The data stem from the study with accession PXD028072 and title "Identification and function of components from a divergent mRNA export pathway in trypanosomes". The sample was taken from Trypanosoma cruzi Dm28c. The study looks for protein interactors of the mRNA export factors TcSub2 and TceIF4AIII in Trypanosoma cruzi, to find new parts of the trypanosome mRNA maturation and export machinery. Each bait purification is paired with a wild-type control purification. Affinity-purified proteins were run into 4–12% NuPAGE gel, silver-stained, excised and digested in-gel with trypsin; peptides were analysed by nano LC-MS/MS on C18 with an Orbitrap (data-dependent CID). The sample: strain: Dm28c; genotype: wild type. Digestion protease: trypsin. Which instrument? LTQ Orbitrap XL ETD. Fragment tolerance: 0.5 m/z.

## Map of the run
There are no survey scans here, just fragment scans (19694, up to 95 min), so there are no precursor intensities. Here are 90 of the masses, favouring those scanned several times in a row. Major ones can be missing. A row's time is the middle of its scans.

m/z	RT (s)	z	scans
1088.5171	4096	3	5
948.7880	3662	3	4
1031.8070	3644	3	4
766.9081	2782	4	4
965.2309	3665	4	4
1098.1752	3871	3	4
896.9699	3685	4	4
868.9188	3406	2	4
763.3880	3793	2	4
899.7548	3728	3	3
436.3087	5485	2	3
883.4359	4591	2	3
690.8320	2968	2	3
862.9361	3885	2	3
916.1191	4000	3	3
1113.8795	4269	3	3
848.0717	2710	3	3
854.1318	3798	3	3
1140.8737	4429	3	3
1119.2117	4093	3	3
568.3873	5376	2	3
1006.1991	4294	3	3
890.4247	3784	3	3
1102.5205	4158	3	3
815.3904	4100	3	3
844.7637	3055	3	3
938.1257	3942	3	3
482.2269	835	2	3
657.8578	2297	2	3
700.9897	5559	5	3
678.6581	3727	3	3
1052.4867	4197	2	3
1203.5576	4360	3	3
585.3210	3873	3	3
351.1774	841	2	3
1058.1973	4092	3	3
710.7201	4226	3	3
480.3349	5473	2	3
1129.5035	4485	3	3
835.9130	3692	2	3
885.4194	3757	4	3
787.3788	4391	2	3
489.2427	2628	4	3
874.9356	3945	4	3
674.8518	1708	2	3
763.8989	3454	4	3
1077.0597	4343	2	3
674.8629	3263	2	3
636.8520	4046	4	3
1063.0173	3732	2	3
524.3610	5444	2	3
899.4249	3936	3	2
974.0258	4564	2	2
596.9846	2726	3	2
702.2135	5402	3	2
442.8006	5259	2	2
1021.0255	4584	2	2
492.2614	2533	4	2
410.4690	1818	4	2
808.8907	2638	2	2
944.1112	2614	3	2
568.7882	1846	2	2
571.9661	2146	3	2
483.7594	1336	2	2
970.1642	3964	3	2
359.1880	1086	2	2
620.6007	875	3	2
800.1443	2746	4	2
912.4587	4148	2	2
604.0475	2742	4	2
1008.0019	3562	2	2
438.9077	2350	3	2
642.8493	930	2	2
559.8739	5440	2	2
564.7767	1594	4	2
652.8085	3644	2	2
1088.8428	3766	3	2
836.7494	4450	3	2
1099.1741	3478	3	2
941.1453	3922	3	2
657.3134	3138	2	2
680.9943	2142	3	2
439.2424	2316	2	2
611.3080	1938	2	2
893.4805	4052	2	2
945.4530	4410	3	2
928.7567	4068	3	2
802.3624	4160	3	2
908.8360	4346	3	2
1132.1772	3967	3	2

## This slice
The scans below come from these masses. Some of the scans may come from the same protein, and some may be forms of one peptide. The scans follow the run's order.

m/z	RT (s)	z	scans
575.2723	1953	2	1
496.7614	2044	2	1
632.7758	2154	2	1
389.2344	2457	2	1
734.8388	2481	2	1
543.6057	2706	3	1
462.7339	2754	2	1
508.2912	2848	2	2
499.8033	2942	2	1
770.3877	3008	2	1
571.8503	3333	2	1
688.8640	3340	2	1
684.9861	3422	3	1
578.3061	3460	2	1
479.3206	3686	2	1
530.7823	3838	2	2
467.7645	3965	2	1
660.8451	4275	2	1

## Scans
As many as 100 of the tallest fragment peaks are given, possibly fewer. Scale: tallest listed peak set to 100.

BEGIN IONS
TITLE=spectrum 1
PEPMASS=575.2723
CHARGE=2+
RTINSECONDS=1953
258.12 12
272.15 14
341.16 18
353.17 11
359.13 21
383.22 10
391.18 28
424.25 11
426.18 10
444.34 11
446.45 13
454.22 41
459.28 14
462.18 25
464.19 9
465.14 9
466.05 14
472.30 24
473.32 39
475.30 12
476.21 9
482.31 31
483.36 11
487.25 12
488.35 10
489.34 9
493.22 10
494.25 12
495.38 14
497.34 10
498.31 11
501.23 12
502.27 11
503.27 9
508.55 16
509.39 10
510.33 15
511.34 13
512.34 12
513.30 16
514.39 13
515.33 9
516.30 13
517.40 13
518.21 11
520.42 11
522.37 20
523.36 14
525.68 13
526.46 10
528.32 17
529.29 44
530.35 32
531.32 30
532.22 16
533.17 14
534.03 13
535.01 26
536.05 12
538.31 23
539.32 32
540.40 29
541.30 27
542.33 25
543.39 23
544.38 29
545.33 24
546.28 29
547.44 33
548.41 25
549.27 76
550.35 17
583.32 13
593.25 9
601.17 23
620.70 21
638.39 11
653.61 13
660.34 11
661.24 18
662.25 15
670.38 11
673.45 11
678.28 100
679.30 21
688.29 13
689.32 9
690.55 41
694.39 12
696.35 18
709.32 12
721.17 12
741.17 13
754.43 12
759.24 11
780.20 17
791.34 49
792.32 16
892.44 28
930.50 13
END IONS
Peptide call: DAATLESASER
Probability: 99%
Interpreted peaks: 258.12 is b3 | 341.16 is b4-H2O | 359.13 is b4 | 391.18 is y3 | 454.22 is b5-H2O | 462.18 is y4 | 472.30 is b5 | 482.31 is y9^2 | 549.27 is y5 | 550.35 is y5 isotope | 678.28 is y6 | 679.30 is y6 isotope | 688.29 is b7 | 759.24 is b8 | 791.34 is y7 | 792.32 is y7 isotope | 892.44 is y8

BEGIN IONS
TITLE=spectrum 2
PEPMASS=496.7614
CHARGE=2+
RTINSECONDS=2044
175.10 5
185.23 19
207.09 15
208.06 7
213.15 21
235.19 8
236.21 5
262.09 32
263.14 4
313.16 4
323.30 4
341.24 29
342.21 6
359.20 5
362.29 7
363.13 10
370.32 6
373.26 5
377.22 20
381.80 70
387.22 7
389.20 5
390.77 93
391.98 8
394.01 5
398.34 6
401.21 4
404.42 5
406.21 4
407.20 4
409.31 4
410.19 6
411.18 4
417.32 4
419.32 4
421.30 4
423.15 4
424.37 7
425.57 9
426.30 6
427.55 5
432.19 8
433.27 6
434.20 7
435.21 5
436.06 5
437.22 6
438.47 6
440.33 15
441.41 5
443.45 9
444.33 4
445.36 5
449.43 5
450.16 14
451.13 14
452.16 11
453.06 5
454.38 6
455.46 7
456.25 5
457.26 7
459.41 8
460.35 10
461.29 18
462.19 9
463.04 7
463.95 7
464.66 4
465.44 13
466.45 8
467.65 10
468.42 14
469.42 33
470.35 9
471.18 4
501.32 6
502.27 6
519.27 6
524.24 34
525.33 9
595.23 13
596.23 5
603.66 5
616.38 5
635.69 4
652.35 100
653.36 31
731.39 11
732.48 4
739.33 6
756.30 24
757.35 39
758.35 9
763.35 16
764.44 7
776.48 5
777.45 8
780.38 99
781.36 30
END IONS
Peptide call: IVQGAFDSR
Probability: 99%
Interpreted peaks: 175.10 is y1 | 185.23 is a2 | 213.15 is b2 | 262.09 is y2 | 323.30 is b3-H2O | 341.24 is b3 | 359.20 is y3-H2O | 377.22 is y3 | 390.77 is y7^2 | 398.34 is b4 | 440.33 is y8^2 | 469.42 is b5 | 470.35 is b5 isotope | 524.24 is y4 | 525.33 is y4 isotope | 595.23 is y5 | 596.23 is y5 isotope | 616.38 is b6 | 652.35 is y6 | 653.36 is y6 isotope | 731.39 is b7 | 732.48 is b7 isotope | 763.35 is y7-NH3 | 764.44 is y7-NH3 isotope | 780.38 is y7 | 781.36 is y7 isotope

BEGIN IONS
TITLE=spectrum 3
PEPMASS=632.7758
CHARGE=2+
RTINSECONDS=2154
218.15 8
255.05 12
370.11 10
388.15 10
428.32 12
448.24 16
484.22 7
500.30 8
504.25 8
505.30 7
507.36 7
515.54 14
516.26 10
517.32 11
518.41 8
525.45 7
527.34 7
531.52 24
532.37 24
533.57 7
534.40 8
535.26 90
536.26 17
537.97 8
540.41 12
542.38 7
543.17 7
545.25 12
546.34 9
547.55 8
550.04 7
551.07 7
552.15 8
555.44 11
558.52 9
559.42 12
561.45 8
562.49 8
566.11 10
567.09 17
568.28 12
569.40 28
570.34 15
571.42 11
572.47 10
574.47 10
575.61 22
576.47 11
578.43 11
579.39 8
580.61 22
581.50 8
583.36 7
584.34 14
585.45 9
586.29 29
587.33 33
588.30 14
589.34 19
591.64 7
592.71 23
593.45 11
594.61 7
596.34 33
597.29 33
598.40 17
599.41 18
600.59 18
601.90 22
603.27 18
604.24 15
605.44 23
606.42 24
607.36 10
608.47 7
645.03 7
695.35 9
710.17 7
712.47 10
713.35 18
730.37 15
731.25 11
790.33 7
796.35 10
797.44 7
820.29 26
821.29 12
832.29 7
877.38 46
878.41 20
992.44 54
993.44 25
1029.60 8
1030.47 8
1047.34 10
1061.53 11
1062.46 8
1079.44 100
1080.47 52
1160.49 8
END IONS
Peptide call: NASDGWVSDDAK
Probability: 99%
Interpreted peaks: 218.15 is y2 | 255.05 is b3-H2O | 370.11 is b4-H2O | 388.15 is b4 | 448.24 is y4 | 535.26 is y5 | 536.26 is y5 isotope | 540.41 is y10^2 | 730.37 is b7 | 820.29 is y7 | 821.29 is y7 isotope | 877.38 is y8 | 878.41 is y8 isotope | 992.44 is y9 | 993.44 is y9 isotope | 1047.34 is b10 | 1079.44 is y10 | 1080.47 is y10 isotope

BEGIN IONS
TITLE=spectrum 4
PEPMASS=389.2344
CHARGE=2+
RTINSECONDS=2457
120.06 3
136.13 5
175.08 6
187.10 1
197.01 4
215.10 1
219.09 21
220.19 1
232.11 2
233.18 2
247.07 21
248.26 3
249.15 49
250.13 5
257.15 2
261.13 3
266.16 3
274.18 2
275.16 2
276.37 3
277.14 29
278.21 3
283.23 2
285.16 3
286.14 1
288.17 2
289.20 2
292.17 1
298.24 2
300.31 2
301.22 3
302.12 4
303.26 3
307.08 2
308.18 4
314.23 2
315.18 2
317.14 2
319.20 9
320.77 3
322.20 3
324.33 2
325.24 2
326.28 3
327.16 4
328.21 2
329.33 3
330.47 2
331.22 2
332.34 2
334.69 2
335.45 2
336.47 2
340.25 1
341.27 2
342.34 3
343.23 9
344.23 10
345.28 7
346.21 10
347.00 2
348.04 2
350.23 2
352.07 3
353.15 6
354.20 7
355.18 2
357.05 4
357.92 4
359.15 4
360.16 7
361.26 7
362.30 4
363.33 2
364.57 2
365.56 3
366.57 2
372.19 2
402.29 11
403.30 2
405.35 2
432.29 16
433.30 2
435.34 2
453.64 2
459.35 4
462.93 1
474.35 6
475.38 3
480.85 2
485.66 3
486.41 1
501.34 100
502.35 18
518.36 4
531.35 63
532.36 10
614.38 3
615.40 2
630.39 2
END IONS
Peptide call: FVVLSGR
Probability: 99%
Interpreted peaks: 175.08 is y1 | 219.09 is a2 | 232.11 is y2 | 247.07 is b2 | 301.22 is y3-H2O | 302.12 is y3-NH3 | 319.20 is y3 | 346.21 is b3 | 432.29 is y4 | 433.30 is y4 isotope | 459.35 is b4 | 531.35 is y5 | 532.36 is y5 isotope

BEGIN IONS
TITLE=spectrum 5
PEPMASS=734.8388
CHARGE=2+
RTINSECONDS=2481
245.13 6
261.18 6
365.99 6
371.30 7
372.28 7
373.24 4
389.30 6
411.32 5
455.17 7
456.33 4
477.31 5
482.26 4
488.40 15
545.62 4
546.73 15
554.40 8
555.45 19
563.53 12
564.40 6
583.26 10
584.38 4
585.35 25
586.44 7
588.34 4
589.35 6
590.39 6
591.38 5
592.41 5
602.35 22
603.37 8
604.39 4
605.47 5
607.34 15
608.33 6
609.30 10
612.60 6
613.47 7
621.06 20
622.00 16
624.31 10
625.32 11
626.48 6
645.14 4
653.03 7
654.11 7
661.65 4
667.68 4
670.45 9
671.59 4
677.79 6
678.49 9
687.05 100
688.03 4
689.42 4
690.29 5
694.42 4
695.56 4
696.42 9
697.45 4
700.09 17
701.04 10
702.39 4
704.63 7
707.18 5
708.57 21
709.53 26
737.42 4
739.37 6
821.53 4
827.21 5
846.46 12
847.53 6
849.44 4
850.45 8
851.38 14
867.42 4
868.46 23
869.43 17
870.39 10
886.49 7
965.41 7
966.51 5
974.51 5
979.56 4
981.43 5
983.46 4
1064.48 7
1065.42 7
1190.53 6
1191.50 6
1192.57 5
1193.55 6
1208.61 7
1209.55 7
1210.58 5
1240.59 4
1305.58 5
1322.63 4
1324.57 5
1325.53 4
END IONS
Peptide call: none found

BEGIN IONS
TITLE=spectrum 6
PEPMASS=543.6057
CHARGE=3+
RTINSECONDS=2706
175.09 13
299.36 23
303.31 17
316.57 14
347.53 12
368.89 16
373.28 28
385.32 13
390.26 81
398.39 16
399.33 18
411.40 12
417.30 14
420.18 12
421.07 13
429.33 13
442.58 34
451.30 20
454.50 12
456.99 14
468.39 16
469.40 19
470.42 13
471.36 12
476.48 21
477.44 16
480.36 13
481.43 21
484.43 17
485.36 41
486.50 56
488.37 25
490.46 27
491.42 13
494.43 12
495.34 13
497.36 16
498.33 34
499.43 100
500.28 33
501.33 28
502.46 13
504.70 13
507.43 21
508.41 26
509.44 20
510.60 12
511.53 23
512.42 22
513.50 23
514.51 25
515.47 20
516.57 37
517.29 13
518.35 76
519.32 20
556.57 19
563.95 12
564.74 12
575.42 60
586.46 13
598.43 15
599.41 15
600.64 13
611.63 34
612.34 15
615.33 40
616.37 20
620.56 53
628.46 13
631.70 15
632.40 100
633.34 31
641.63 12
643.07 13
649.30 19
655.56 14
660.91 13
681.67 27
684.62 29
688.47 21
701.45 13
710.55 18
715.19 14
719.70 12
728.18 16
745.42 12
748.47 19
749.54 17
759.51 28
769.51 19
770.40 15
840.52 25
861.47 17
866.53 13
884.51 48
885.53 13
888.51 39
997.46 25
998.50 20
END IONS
Peptide call: FLHELEDLNQSQR
Probability: 99%
Interpreted peaks: 175.09 is y1 | 303.31 is y2 | 373.28 is y6^2 or y3-NH3 | 385.32 is b6^2 | 390.26 is y3 | 398.39 is b3 | 442.58 is b7^2 | 495.34 is y8^2 | 499.43 is b8^2 | 518.35 is y4 | 519.32 is y4 isotope | 556.57 is b9^2 | 620.56 is b10^2 | 632.40 is y5 | 633.34 is y5 isotope | 728.18 is b12^2 | 745.42 is y6 | 769.51 is b6 | 884.51 is b7 | 885.53 is b7 isotope | 997.46 is b8 | 998.50 is b8 isotope

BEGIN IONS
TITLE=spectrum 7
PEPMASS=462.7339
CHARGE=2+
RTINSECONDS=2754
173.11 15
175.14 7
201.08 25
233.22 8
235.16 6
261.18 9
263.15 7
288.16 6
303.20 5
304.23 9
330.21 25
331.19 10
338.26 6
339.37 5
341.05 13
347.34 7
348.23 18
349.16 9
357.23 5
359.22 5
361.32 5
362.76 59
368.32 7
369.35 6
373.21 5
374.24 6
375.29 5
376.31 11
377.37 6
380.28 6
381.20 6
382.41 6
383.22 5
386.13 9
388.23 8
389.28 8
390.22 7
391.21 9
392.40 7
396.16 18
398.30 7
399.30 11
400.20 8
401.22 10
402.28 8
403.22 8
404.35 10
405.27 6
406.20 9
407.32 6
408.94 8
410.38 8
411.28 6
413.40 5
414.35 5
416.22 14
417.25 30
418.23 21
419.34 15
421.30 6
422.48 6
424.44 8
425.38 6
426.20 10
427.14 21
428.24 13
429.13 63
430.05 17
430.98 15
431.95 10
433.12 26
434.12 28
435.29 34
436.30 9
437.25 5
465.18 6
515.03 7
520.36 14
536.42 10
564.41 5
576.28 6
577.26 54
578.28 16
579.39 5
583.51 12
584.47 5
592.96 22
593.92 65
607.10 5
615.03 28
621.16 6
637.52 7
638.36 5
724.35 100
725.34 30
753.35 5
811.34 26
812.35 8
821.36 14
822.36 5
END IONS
Peptide call: LSFLC[+57.0215]ER
Probability: 40%
Interpreted peaks: 173.11 is a2 | 175.14 is y1 | 201.08 is b2 | 304.23 is y2 | 330.21 is b3-H2O | 348.23 is b3 | 362.76 is y5^2 | 406.20 is y6^2 | 577.26 is y4 | 578.28 is y4 isotope | 724.35 is y5 | 725.34 is y5 isotope | 811.34 is y6 | 812.35 is y6 isotope

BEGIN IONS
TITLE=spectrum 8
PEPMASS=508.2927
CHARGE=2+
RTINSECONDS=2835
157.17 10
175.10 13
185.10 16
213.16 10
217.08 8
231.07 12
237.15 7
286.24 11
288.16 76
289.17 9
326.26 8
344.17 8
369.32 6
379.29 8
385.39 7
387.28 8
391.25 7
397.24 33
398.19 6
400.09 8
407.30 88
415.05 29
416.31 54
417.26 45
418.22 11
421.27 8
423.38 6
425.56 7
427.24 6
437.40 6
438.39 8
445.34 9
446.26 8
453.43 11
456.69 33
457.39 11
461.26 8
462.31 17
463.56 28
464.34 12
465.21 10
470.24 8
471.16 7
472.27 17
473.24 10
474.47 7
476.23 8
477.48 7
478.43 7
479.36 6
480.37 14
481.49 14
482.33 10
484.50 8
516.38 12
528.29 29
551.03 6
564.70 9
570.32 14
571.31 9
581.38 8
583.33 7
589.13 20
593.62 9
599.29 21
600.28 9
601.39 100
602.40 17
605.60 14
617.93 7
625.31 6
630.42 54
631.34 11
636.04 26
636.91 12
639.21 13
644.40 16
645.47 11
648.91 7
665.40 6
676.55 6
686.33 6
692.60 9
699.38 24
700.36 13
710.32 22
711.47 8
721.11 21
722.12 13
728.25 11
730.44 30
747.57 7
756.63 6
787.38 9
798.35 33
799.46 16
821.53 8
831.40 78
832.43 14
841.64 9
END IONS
Peptide call: ALTEIAELR
Probability: 99%
Interpreted peaks: 157.17 is a2 or y1-H2O | 175.10 is y1 | 185.10 is b2 | 286.24 is b3 | 288.16 is y2 | 397.24 is b4-H2O | 398.19 is b4-H2O isotope | 416.31 is y7^2 | 417.26 is y3 | 418.22 is y3 isotope | 470.24 is y4-H2O | 528.29 is b5 | 583.33 is y5-H2O | 599.29 is b6 | 600.28 is b6 isotope | 601.39 is y5 | 602.40 is y5 isotope | 710.32 is b7-H2O | 711.47 is b7-H2O isotope | 730.44 is y6 | 831.40 is y7 | 832.43 is y7 isotope

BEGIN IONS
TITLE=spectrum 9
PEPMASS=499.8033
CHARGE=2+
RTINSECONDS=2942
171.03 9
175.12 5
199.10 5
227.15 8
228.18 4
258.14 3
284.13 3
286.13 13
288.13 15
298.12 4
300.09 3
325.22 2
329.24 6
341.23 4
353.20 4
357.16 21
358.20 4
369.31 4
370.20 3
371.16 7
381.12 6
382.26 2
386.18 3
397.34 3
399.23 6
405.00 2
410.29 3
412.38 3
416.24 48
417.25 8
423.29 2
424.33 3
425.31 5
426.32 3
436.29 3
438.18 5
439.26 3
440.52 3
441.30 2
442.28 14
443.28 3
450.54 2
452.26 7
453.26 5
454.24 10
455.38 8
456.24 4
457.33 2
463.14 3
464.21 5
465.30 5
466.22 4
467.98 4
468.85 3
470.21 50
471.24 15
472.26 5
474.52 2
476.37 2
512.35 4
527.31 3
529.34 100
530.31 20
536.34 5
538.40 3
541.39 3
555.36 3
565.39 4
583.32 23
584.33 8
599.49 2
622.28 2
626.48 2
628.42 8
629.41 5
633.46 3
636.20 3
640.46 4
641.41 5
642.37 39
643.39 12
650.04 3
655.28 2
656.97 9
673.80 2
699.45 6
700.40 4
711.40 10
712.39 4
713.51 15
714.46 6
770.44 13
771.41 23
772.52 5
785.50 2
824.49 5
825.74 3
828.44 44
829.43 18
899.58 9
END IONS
Peptide call: VADALIQLR
Probability: 99%
Interpreted peaks: 171.03 is b2 | 175.12 is y1 | 258.14 is a3 | 286.13 is b3 | 288.13 is y2 | 357.16 is b4 | 358.20 is b4 isotope | 399.23 is y3-NH3 | 416.24 is y3 | 417.25 is y3 isotope | 442.28 is a5 | 452.26 is b5-H2O | 470.21 is b5 | 471.24 is b5 isotope | 512.35 is y4-NH3 | 529.34 is y4 | 530.31 is y4 isotope | 565.39 is b6-H2O | 583.32 is b6 | 584.33 is b6 isotope | 642.37 is y5 | 643.39 is y5 isotope | 711.40 is b7 | 712.39 is b7 isotope | 713.51 is y6 | 714.46 is y6 isotope | 824.49 is b8 | 828.44 is y7 | 829.43 is y7 isotope | 899.58 is y8

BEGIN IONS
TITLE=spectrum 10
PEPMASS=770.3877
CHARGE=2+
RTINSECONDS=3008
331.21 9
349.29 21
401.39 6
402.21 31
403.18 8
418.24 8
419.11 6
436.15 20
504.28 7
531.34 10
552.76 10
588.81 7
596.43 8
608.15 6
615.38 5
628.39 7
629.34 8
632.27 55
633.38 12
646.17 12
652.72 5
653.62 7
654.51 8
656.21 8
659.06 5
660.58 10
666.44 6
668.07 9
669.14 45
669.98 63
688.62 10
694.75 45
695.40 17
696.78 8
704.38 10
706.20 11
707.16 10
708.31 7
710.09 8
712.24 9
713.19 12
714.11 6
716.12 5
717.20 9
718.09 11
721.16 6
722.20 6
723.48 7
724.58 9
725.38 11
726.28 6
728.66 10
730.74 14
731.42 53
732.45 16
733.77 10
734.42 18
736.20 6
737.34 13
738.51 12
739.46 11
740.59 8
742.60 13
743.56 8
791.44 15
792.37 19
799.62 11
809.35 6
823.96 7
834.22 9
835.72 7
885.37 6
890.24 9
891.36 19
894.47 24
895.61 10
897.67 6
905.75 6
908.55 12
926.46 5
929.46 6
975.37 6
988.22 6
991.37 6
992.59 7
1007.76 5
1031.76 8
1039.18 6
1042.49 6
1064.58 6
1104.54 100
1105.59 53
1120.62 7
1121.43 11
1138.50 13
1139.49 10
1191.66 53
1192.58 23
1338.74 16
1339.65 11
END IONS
Peptide call: NSFSPLYVTEPASK
Probability: 99%
Interpreted peaks: 331.21 is b3-H2O | 349.29 is b3 | 402.21 is y4 | 403.18 is y4 isotope | 418.24 is b4-H2O | 436.15 is b4 | 504.28 is y9^2 | 531.34 is y5 | 552.76 is y10^2 | 596.43 is y11^2 | 615.38 is y6-NH3 | 628.39 is b6-H2O | 629.34 is b6-NH3 | 632.27 is y6 | 633.38 is y6 isotope | 646.17 is b6 | 669.98 is y12^2 | 731.42 is y7 | 732.45 is y7 isotope | 791.44 is b7-H2O | 792.37 is b7-NH3 | 809.35 is b7 | 891.36 is b8-NH3 | 894.47 is y8 | 895.61 is y8 isotope | 908.55 is b8 | 992.59 is b9-NH3 | 1104.54 is y10 | 1105.59 is y10 isotope | 1120.62 is b10-H2O | 1121.43 is b10-NH3 | 1138.50 is b10 | 1139.49 is b10 isotope | 1191.66 is y11 | 1192.58 is y11 isotope | 1338.74 is y12 | 1339.65 is y12 isotope

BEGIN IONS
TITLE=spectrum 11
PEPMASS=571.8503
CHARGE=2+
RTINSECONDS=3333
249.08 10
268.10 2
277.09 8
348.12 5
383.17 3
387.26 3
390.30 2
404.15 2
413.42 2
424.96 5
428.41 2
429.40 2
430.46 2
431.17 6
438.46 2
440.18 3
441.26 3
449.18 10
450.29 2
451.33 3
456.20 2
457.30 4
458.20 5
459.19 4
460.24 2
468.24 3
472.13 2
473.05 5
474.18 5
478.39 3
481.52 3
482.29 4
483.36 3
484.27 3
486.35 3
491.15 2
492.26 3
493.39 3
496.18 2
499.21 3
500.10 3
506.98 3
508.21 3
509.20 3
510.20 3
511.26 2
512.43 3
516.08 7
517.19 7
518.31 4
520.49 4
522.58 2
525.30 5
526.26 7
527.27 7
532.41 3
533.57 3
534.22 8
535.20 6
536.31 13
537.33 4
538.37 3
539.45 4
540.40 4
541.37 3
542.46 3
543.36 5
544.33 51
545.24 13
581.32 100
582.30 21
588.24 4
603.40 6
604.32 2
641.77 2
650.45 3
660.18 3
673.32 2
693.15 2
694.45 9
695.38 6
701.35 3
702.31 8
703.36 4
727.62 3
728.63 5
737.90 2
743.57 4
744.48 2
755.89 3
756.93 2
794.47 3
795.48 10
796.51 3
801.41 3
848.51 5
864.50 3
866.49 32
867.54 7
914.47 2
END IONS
Peptide call: YIATLPPLVR
Probability: 99%
Interpreted peaks: 249.08 is a2 | 277.09 is b2 | 348.12 is b3 | 387.26 is y3 | 431.17 is b4-H2O | 449.18 is b4 | 450.29 is b4 isotope | 534.22 is a5 | 544.33 is b5-H2O | 545.24 is b5-H2O isotope | 581.32 is y5 | 582.30 is y5 isotope | 694.45 is y6 | 795.48 is y7 | 796.51 is y7 isotope | 848.51 is y8-H2O | 866.49 is y8 | 867.54 is y8 isotope

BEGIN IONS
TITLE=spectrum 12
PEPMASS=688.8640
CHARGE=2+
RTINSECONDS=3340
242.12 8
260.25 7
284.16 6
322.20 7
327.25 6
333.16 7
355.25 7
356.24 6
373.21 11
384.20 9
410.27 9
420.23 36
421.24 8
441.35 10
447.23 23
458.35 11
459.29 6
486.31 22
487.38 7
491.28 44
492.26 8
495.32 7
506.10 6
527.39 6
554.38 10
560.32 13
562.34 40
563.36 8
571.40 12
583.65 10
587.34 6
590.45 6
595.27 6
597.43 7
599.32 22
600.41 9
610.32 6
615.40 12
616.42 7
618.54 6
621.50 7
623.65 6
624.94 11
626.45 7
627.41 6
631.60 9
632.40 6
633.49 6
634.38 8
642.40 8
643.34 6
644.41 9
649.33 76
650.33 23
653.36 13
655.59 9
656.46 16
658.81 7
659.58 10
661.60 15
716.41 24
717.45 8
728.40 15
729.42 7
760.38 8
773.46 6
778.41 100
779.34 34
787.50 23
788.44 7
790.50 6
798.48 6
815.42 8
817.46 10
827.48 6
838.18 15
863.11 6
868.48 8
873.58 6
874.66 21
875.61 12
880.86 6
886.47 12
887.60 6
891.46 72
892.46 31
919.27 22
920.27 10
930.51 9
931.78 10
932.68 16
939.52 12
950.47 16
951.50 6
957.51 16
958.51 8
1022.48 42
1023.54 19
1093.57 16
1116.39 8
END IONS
Peptide call: IGLAMLESAASTGR
Probability: 99%
Interpreted peaks: 284.16 is b3 | 327.25 is a4 | 333.16 is y3 | 355.25 is b4 | 420.23 is y4 | 421.24 is y4 isotope | 458.35 is a5 | 486.31 is b5 | 487.38 is b5 isotope | 491.28 is y5 | 492.26 is y5 isotope | 562.34 is y6 | 563.36 is y6 isotope | 571.40 is a6 | 599.32 is b6 | 600.41 is b6 isotope | 649.33 is y7 | 650.33 is y7 isotope | 728.40 is b7 | 729.42 is b7 isotope | 760.38 is y8-H2O | 778.41 is y8 | 779.34 is y8 isotope | 787.50 is a8 | 815.42 is b8 | 868.48 is b9-H2O | 886.47 is b9 | 887.60 is b9 isotope | 891.46 is y9 | 892.46 is y9 isotope | 939.52 is b10-H2O | 957.51 is b10 | 958.51 is b10 isotope | 1022.48 is y10 | 1023.54 is y10 isotope | 1093.57 is y11

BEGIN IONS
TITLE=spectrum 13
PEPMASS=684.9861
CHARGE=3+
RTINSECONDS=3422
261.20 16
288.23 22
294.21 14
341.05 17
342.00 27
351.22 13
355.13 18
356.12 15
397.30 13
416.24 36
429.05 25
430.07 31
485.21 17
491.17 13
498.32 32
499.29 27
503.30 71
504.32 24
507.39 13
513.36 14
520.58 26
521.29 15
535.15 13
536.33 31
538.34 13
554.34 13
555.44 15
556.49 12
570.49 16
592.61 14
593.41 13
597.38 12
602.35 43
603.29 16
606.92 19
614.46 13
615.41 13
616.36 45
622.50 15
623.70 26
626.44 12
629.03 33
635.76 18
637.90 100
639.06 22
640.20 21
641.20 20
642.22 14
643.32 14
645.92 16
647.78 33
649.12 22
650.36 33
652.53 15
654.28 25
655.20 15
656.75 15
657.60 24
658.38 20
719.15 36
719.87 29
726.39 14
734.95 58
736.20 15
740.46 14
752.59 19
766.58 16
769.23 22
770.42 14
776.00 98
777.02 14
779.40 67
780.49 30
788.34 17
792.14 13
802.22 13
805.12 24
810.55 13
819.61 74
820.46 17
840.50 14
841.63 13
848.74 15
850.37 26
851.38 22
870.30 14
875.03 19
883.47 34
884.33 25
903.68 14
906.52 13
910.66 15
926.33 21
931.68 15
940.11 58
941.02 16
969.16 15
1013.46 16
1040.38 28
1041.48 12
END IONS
Peptide call: HVC[+57.0215]DAGDDVAYAYLSQLR
Probability: 99%
Interpreted peaks: 288.23 is y2 | 416.24 is y3 | 485.21 is b9^2 or y4-H2O | 503.30 is y4 | 504.32 is y4 isotope | 602.35 is b11^2 | 616.36 is y5 | 637.90 is b12^2 | 719.15 is b13^2 | 776.00 is b14^2 | 779.40 is y6 | 780.49 is y6 isotope | 819.61 is b15^2 | 850.37 is y7 | 870.30 is b8 | 883.47 is b16^2 | 940.11 is b17^2 | 1013.46 is y8 | 1040.38 is b10 | 1041.48 is b10 isotope

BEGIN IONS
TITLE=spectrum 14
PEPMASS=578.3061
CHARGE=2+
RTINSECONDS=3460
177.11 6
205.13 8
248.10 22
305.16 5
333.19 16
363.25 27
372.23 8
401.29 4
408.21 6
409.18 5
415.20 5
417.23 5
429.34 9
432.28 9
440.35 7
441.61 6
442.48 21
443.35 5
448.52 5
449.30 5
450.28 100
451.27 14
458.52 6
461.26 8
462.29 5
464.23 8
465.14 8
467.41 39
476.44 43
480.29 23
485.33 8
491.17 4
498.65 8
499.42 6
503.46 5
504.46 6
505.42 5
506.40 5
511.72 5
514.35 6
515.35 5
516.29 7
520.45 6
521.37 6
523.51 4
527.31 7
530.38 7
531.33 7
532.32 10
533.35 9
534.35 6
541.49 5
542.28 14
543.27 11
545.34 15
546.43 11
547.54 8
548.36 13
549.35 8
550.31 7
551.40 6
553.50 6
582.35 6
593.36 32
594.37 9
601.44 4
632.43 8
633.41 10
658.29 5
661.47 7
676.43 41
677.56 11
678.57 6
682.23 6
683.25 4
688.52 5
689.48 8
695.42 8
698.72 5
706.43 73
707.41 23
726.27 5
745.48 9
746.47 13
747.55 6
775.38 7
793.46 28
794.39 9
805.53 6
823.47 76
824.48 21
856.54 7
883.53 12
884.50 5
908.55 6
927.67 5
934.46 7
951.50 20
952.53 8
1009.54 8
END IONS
Peptide call: GFQFLLSDTK
Probability: 99%
Interpreted peaks: 177.11 is a2 | 205.13 is b2 | 248.10 is y2 | 305.16 is a3 | 333.19 is b3 | 363.25 is y3 | 432.28 is y4-H2O | 450.28 is y4 | 451.27 is y4 isotope | 467.41 is y8-H2O^2 | 476.44 is y8^2 | 480.29 is b4 | 545.34 is y5-H2O | 593.36 is b5 | 594.37 is b5 isotope | 676.43 is y6 | 677.56 is y6 isotope | 689.48 is b6-NH3 | 706.43 is b6 | 707.41 is b6 isotope | 775.38 is b7-H2O | 793.46 is b7 | 794.39 is b7 isotope | 805.53 is y7-H2O | 823.47 is y7 | 824.48 is y7 isotope | 908.55 is b8 | 951.50 is y8 | 952.53 is y8 isotope | 1009.54 is b9

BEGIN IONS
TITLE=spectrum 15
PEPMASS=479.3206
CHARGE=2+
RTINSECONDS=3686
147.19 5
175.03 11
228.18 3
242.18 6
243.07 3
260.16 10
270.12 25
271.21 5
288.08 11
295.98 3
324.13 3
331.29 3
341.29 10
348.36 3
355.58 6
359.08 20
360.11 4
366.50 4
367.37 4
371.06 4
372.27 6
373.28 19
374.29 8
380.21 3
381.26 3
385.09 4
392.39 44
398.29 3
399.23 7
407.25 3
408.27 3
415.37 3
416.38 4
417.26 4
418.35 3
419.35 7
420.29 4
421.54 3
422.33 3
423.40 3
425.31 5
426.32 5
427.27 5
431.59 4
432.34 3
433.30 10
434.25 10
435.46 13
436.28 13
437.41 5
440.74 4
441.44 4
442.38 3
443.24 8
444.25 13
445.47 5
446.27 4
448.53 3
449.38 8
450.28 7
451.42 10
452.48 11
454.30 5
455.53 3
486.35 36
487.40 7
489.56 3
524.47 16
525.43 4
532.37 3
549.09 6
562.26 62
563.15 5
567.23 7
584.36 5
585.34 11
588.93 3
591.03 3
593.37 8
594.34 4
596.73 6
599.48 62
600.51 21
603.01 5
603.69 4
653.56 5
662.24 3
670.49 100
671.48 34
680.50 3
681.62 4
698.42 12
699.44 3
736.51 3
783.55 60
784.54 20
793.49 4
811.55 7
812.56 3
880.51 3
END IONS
Peptide call: SSLALLLLK
Probability: 99%
Interpreted peaks: 175.03 is b2 | 242.18 is y2-H2O | 260.16 is y2 or a3 | 270.12 is b3-H2O | 288.08 is b3 | 359.08 is b4 | 360.11 is b4 isotope | 373.28 is y3 | 392.39 is y7^2 | 436.28 is y8^2 | 444.25 is a5 | 454.30 is b5-H2O | 486.35 is y4 | 487.40 is y4 isotope | 585.34 is b6 | 599.48 is y5 | 600.51 is y5 isotope | 670.49 is y6 | 671.48 is y6 isotope | 680.50 is b7-H2O | 698.42 is b7 | 699.44 is b7 isotope | 783.55 is y7 | 784.54 is y7 isotope | 793.49 is b8-H2O | 811.55 is b8 | 812.56 is b8 isotope

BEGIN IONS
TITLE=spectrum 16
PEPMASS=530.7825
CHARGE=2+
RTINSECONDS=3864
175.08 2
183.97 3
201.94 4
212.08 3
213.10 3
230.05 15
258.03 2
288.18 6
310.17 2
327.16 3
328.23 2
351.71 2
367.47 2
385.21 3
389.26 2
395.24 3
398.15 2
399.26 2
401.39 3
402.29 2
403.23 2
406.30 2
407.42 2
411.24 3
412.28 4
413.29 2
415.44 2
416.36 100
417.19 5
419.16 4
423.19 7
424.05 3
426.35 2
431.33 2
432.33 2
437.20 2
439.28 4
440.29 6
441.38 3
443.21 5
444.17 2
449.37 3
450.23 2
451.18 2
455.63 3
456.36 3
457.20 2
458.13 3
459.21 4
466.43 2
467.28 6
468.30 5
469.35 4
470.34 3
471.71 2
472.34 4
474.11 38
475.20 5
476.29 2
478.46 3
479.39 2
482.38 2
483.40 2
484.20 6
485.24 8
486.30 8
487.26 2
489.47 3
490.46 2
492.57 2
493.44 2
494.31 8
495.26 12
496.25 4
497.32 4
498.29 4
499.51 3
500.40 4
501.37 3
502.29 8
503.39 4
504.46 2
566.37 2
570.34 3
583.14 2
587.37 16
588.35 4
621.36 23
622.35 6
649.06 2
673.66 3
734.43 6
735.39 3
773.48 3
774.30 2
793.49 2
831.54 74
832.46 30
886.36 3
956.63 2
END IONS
Peptide call: NDPLFWLR
Probability: 99%
Interpreted peaks: 175.08 is y1 | 212.08 is b2-H2O | 213.10 is b2-NH3 | 230.05 is b2 | 288.18 is y2 | 310.17 is b3-NH3 | 327.16 is b3 | 416.36 is y6^2 | 423.19 is b4-NH3 | 440.29 is b4 | 474.11 is y7^2 or y3 | 570.34 is b5-NH3 | 587.37 is b5 | 588.35 is b5 isotope | 621.36 is y4 | 622.35 is y4 isotope | 734.43 is y5 | 735.39 is y5 isotope | 831.54 is y6 | 832.46 is y6 isotope | 886.36 is b7

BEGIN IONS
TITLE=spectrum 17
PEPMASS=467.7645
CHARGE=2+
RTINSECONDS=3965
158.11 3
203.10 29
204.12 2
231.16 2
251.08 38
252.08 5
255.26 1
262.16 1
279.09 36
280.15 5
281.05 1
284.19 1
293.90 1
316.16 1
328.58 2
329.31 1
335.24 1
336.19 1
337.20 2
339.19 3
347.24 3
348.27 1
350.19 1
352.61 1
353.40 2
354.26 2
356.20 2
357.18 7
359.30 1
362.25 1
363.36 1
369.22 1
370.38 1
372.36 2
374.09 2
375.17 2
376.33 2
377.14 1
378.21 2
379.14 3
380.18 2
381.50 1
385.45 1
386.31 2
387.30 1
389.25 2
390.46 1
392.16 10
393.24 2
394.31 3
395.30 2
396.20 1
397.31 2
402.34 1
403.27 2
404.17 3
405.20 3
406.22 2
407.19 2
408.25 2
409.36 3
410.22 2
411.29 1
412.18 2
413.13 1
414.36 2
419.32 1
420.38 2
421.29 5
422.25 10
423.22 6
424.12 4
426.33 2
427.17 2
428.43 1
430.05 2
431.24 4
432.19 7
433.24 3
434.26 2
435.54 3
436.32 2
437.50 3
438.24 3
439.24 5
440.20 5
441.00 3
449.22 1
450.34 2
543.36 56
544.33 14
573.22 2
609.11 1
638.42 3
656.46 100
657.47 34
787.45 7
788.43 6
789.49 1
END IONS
Peptide call: FMLPWLK
Probability: 90%
Interpreted peaks: 251.08 is a2 | 279.09 is b2 | 392.16 is b3 | 393.24 is b3 isotope | 543.36 is y4 | 544.33 is y4 isotope | 638.42 is y5-H2O | 656.46 is y5 | 657.47 is y5 isotope | 787.45 is y6 | 788.43 is b6 | 789.49 is b6 isotope

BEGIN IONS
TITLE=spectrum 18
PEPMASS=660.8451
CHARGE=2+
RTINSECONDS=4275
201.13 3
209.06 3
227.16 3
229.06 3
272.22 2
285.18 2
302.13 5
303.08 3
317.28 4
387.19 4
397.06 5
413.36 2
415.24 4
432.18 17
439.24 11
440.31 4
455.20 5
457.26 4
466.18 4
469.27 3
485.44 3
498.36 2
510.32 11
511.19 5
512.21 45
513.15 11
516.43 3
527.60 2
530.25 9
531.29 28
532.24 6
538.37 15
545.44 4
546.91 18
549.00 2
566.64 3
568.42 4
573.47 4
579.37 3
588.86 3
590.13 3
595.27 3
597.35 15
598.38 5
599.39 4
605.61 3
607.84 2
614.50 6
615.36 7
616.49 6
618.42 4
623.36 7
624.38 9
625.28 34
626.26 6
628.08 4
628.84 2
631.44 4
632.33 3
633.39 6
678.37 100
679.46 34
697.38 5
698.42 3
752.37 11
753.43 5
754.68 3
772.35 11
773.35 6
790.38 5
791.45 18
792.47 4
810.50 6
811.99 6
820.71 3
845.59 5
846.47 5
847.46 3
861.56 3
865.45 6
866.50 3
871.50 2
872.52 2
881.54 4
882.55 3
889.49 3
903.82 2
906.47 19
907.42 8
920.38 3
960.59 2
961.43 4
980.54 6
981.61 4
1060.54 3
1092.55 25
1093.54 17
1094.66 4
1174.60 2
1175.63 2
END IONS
Peptide call: EVWDIFVDVAK
Probability: 99%
Interpreted peaks: 229.06 is b2 | 317.28 is y3 | 387.19 is a3 | 432.18 is y4 | 512.21 is b4-H2O | 513.15 is b4-H2O isotope | 530.25 is b4 | 531.29 is y5 | 532.24 is y5 isotope | 546.91 is y9^2 | 625.28 is b5-H2O | 626.26 is b5-H2O isotope | 678.37 is y6 | 679.46 is y6 isotope | 772.35 is b6-H2O | 790.38 is b6 | 791.45 is y7 | 792.47 is y7 isotope | 871.50 is b7-H2O | 906.47 is y8 | 907.42 is y8 isotope | 1092.55 is y9 | 1093.54 is y9 isotope

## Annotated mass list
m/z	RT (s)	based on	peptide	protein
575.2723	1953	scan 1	DAATLESASER	ARM-like helical domain-containing protein (V5BAD3)
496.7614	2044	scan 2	IVQGAFDSR	ARM-like helical domain-containing protein (V5BAD3)
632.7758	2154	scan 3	NASDGWVSDDAK	ARM-like helical domain-containing protein (V5BAD3)
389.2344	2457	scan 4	FVVLSGR	Prolyl endopeptidase (V5B860)
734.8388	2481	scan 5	no label	-
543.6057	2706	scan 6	FLHELEDLNQSQR	ARM-like helical domain-containing protein (V5BAD3)
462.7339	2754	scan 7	LSFLC[+57.0215]ER (only a guess)	ARM-like helical domain-containing protein (V5BAD3), if the peptide is right
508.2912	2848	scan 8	ALTEIAELR	ARM-like helical domain-containing protein (V5BAD3)
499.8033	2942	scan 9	VADALIQLR	ARM-like helical domain-containing protein (V5BAD3)
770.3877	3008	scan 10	NSFSPLYVTEPASK	ABC transporter (V5BN71)
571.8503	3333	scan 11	YIATLPPLVR	ARM-like helical domain-containing protein (V5BAD3)
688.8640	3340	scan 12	IGLAMLESAASTGR	ARM-like helical domain-containing protein (V5BAD3)
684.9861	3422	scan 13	HVC[+57.0215]DAGDDVAYAYLSQLR	ARM-like helical domain-containing protein (V5BAD3)
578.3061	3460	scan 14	GFQFLLSDTK	ARM-like helical domain-containing protein (V5BAD3)
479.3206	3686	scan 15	SSLALLLLK	ABC transporter (V5BN71)
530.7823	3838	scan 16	NDPLFWLR	Prolyl endopeptidase (V5B860)
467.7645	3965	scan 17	FMLPWLK	ARM-like helical domain-containing protein (V5BAD3)
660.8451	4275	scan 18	EVWDIFVDVAK	ARM-like helical domain-containing protein (V5BAD3)

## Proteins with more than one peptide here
- Scans 1, 2, 3, 6, 8, 9, 11, 12, 13, 14, 17 and 18: 12 peptides of ARM-like helical domain-containing protein (TCDM_01035, V5BAD3). These scans cover residues 37-49, 161-170, 223-233, 370-378, 474-482, 518-527, 540-546, 797-814, 839-849, 960-968, 1061-1074 and 1088-1099 of its 1106 residues. Scan 7 may belong here too.
- Scans 4 and 16: 2 peptides of Prolyl endopeptidase (TCDM_08245, V5B860). These scans cover residues 37-44 and 347-353 of its 715 residues.
- Scans 10 and 15: 2 peptides of ABC transporter (TCDM_02008, V5BN71). These scans cover residues 43-56 and 435-443 of its 661 residues.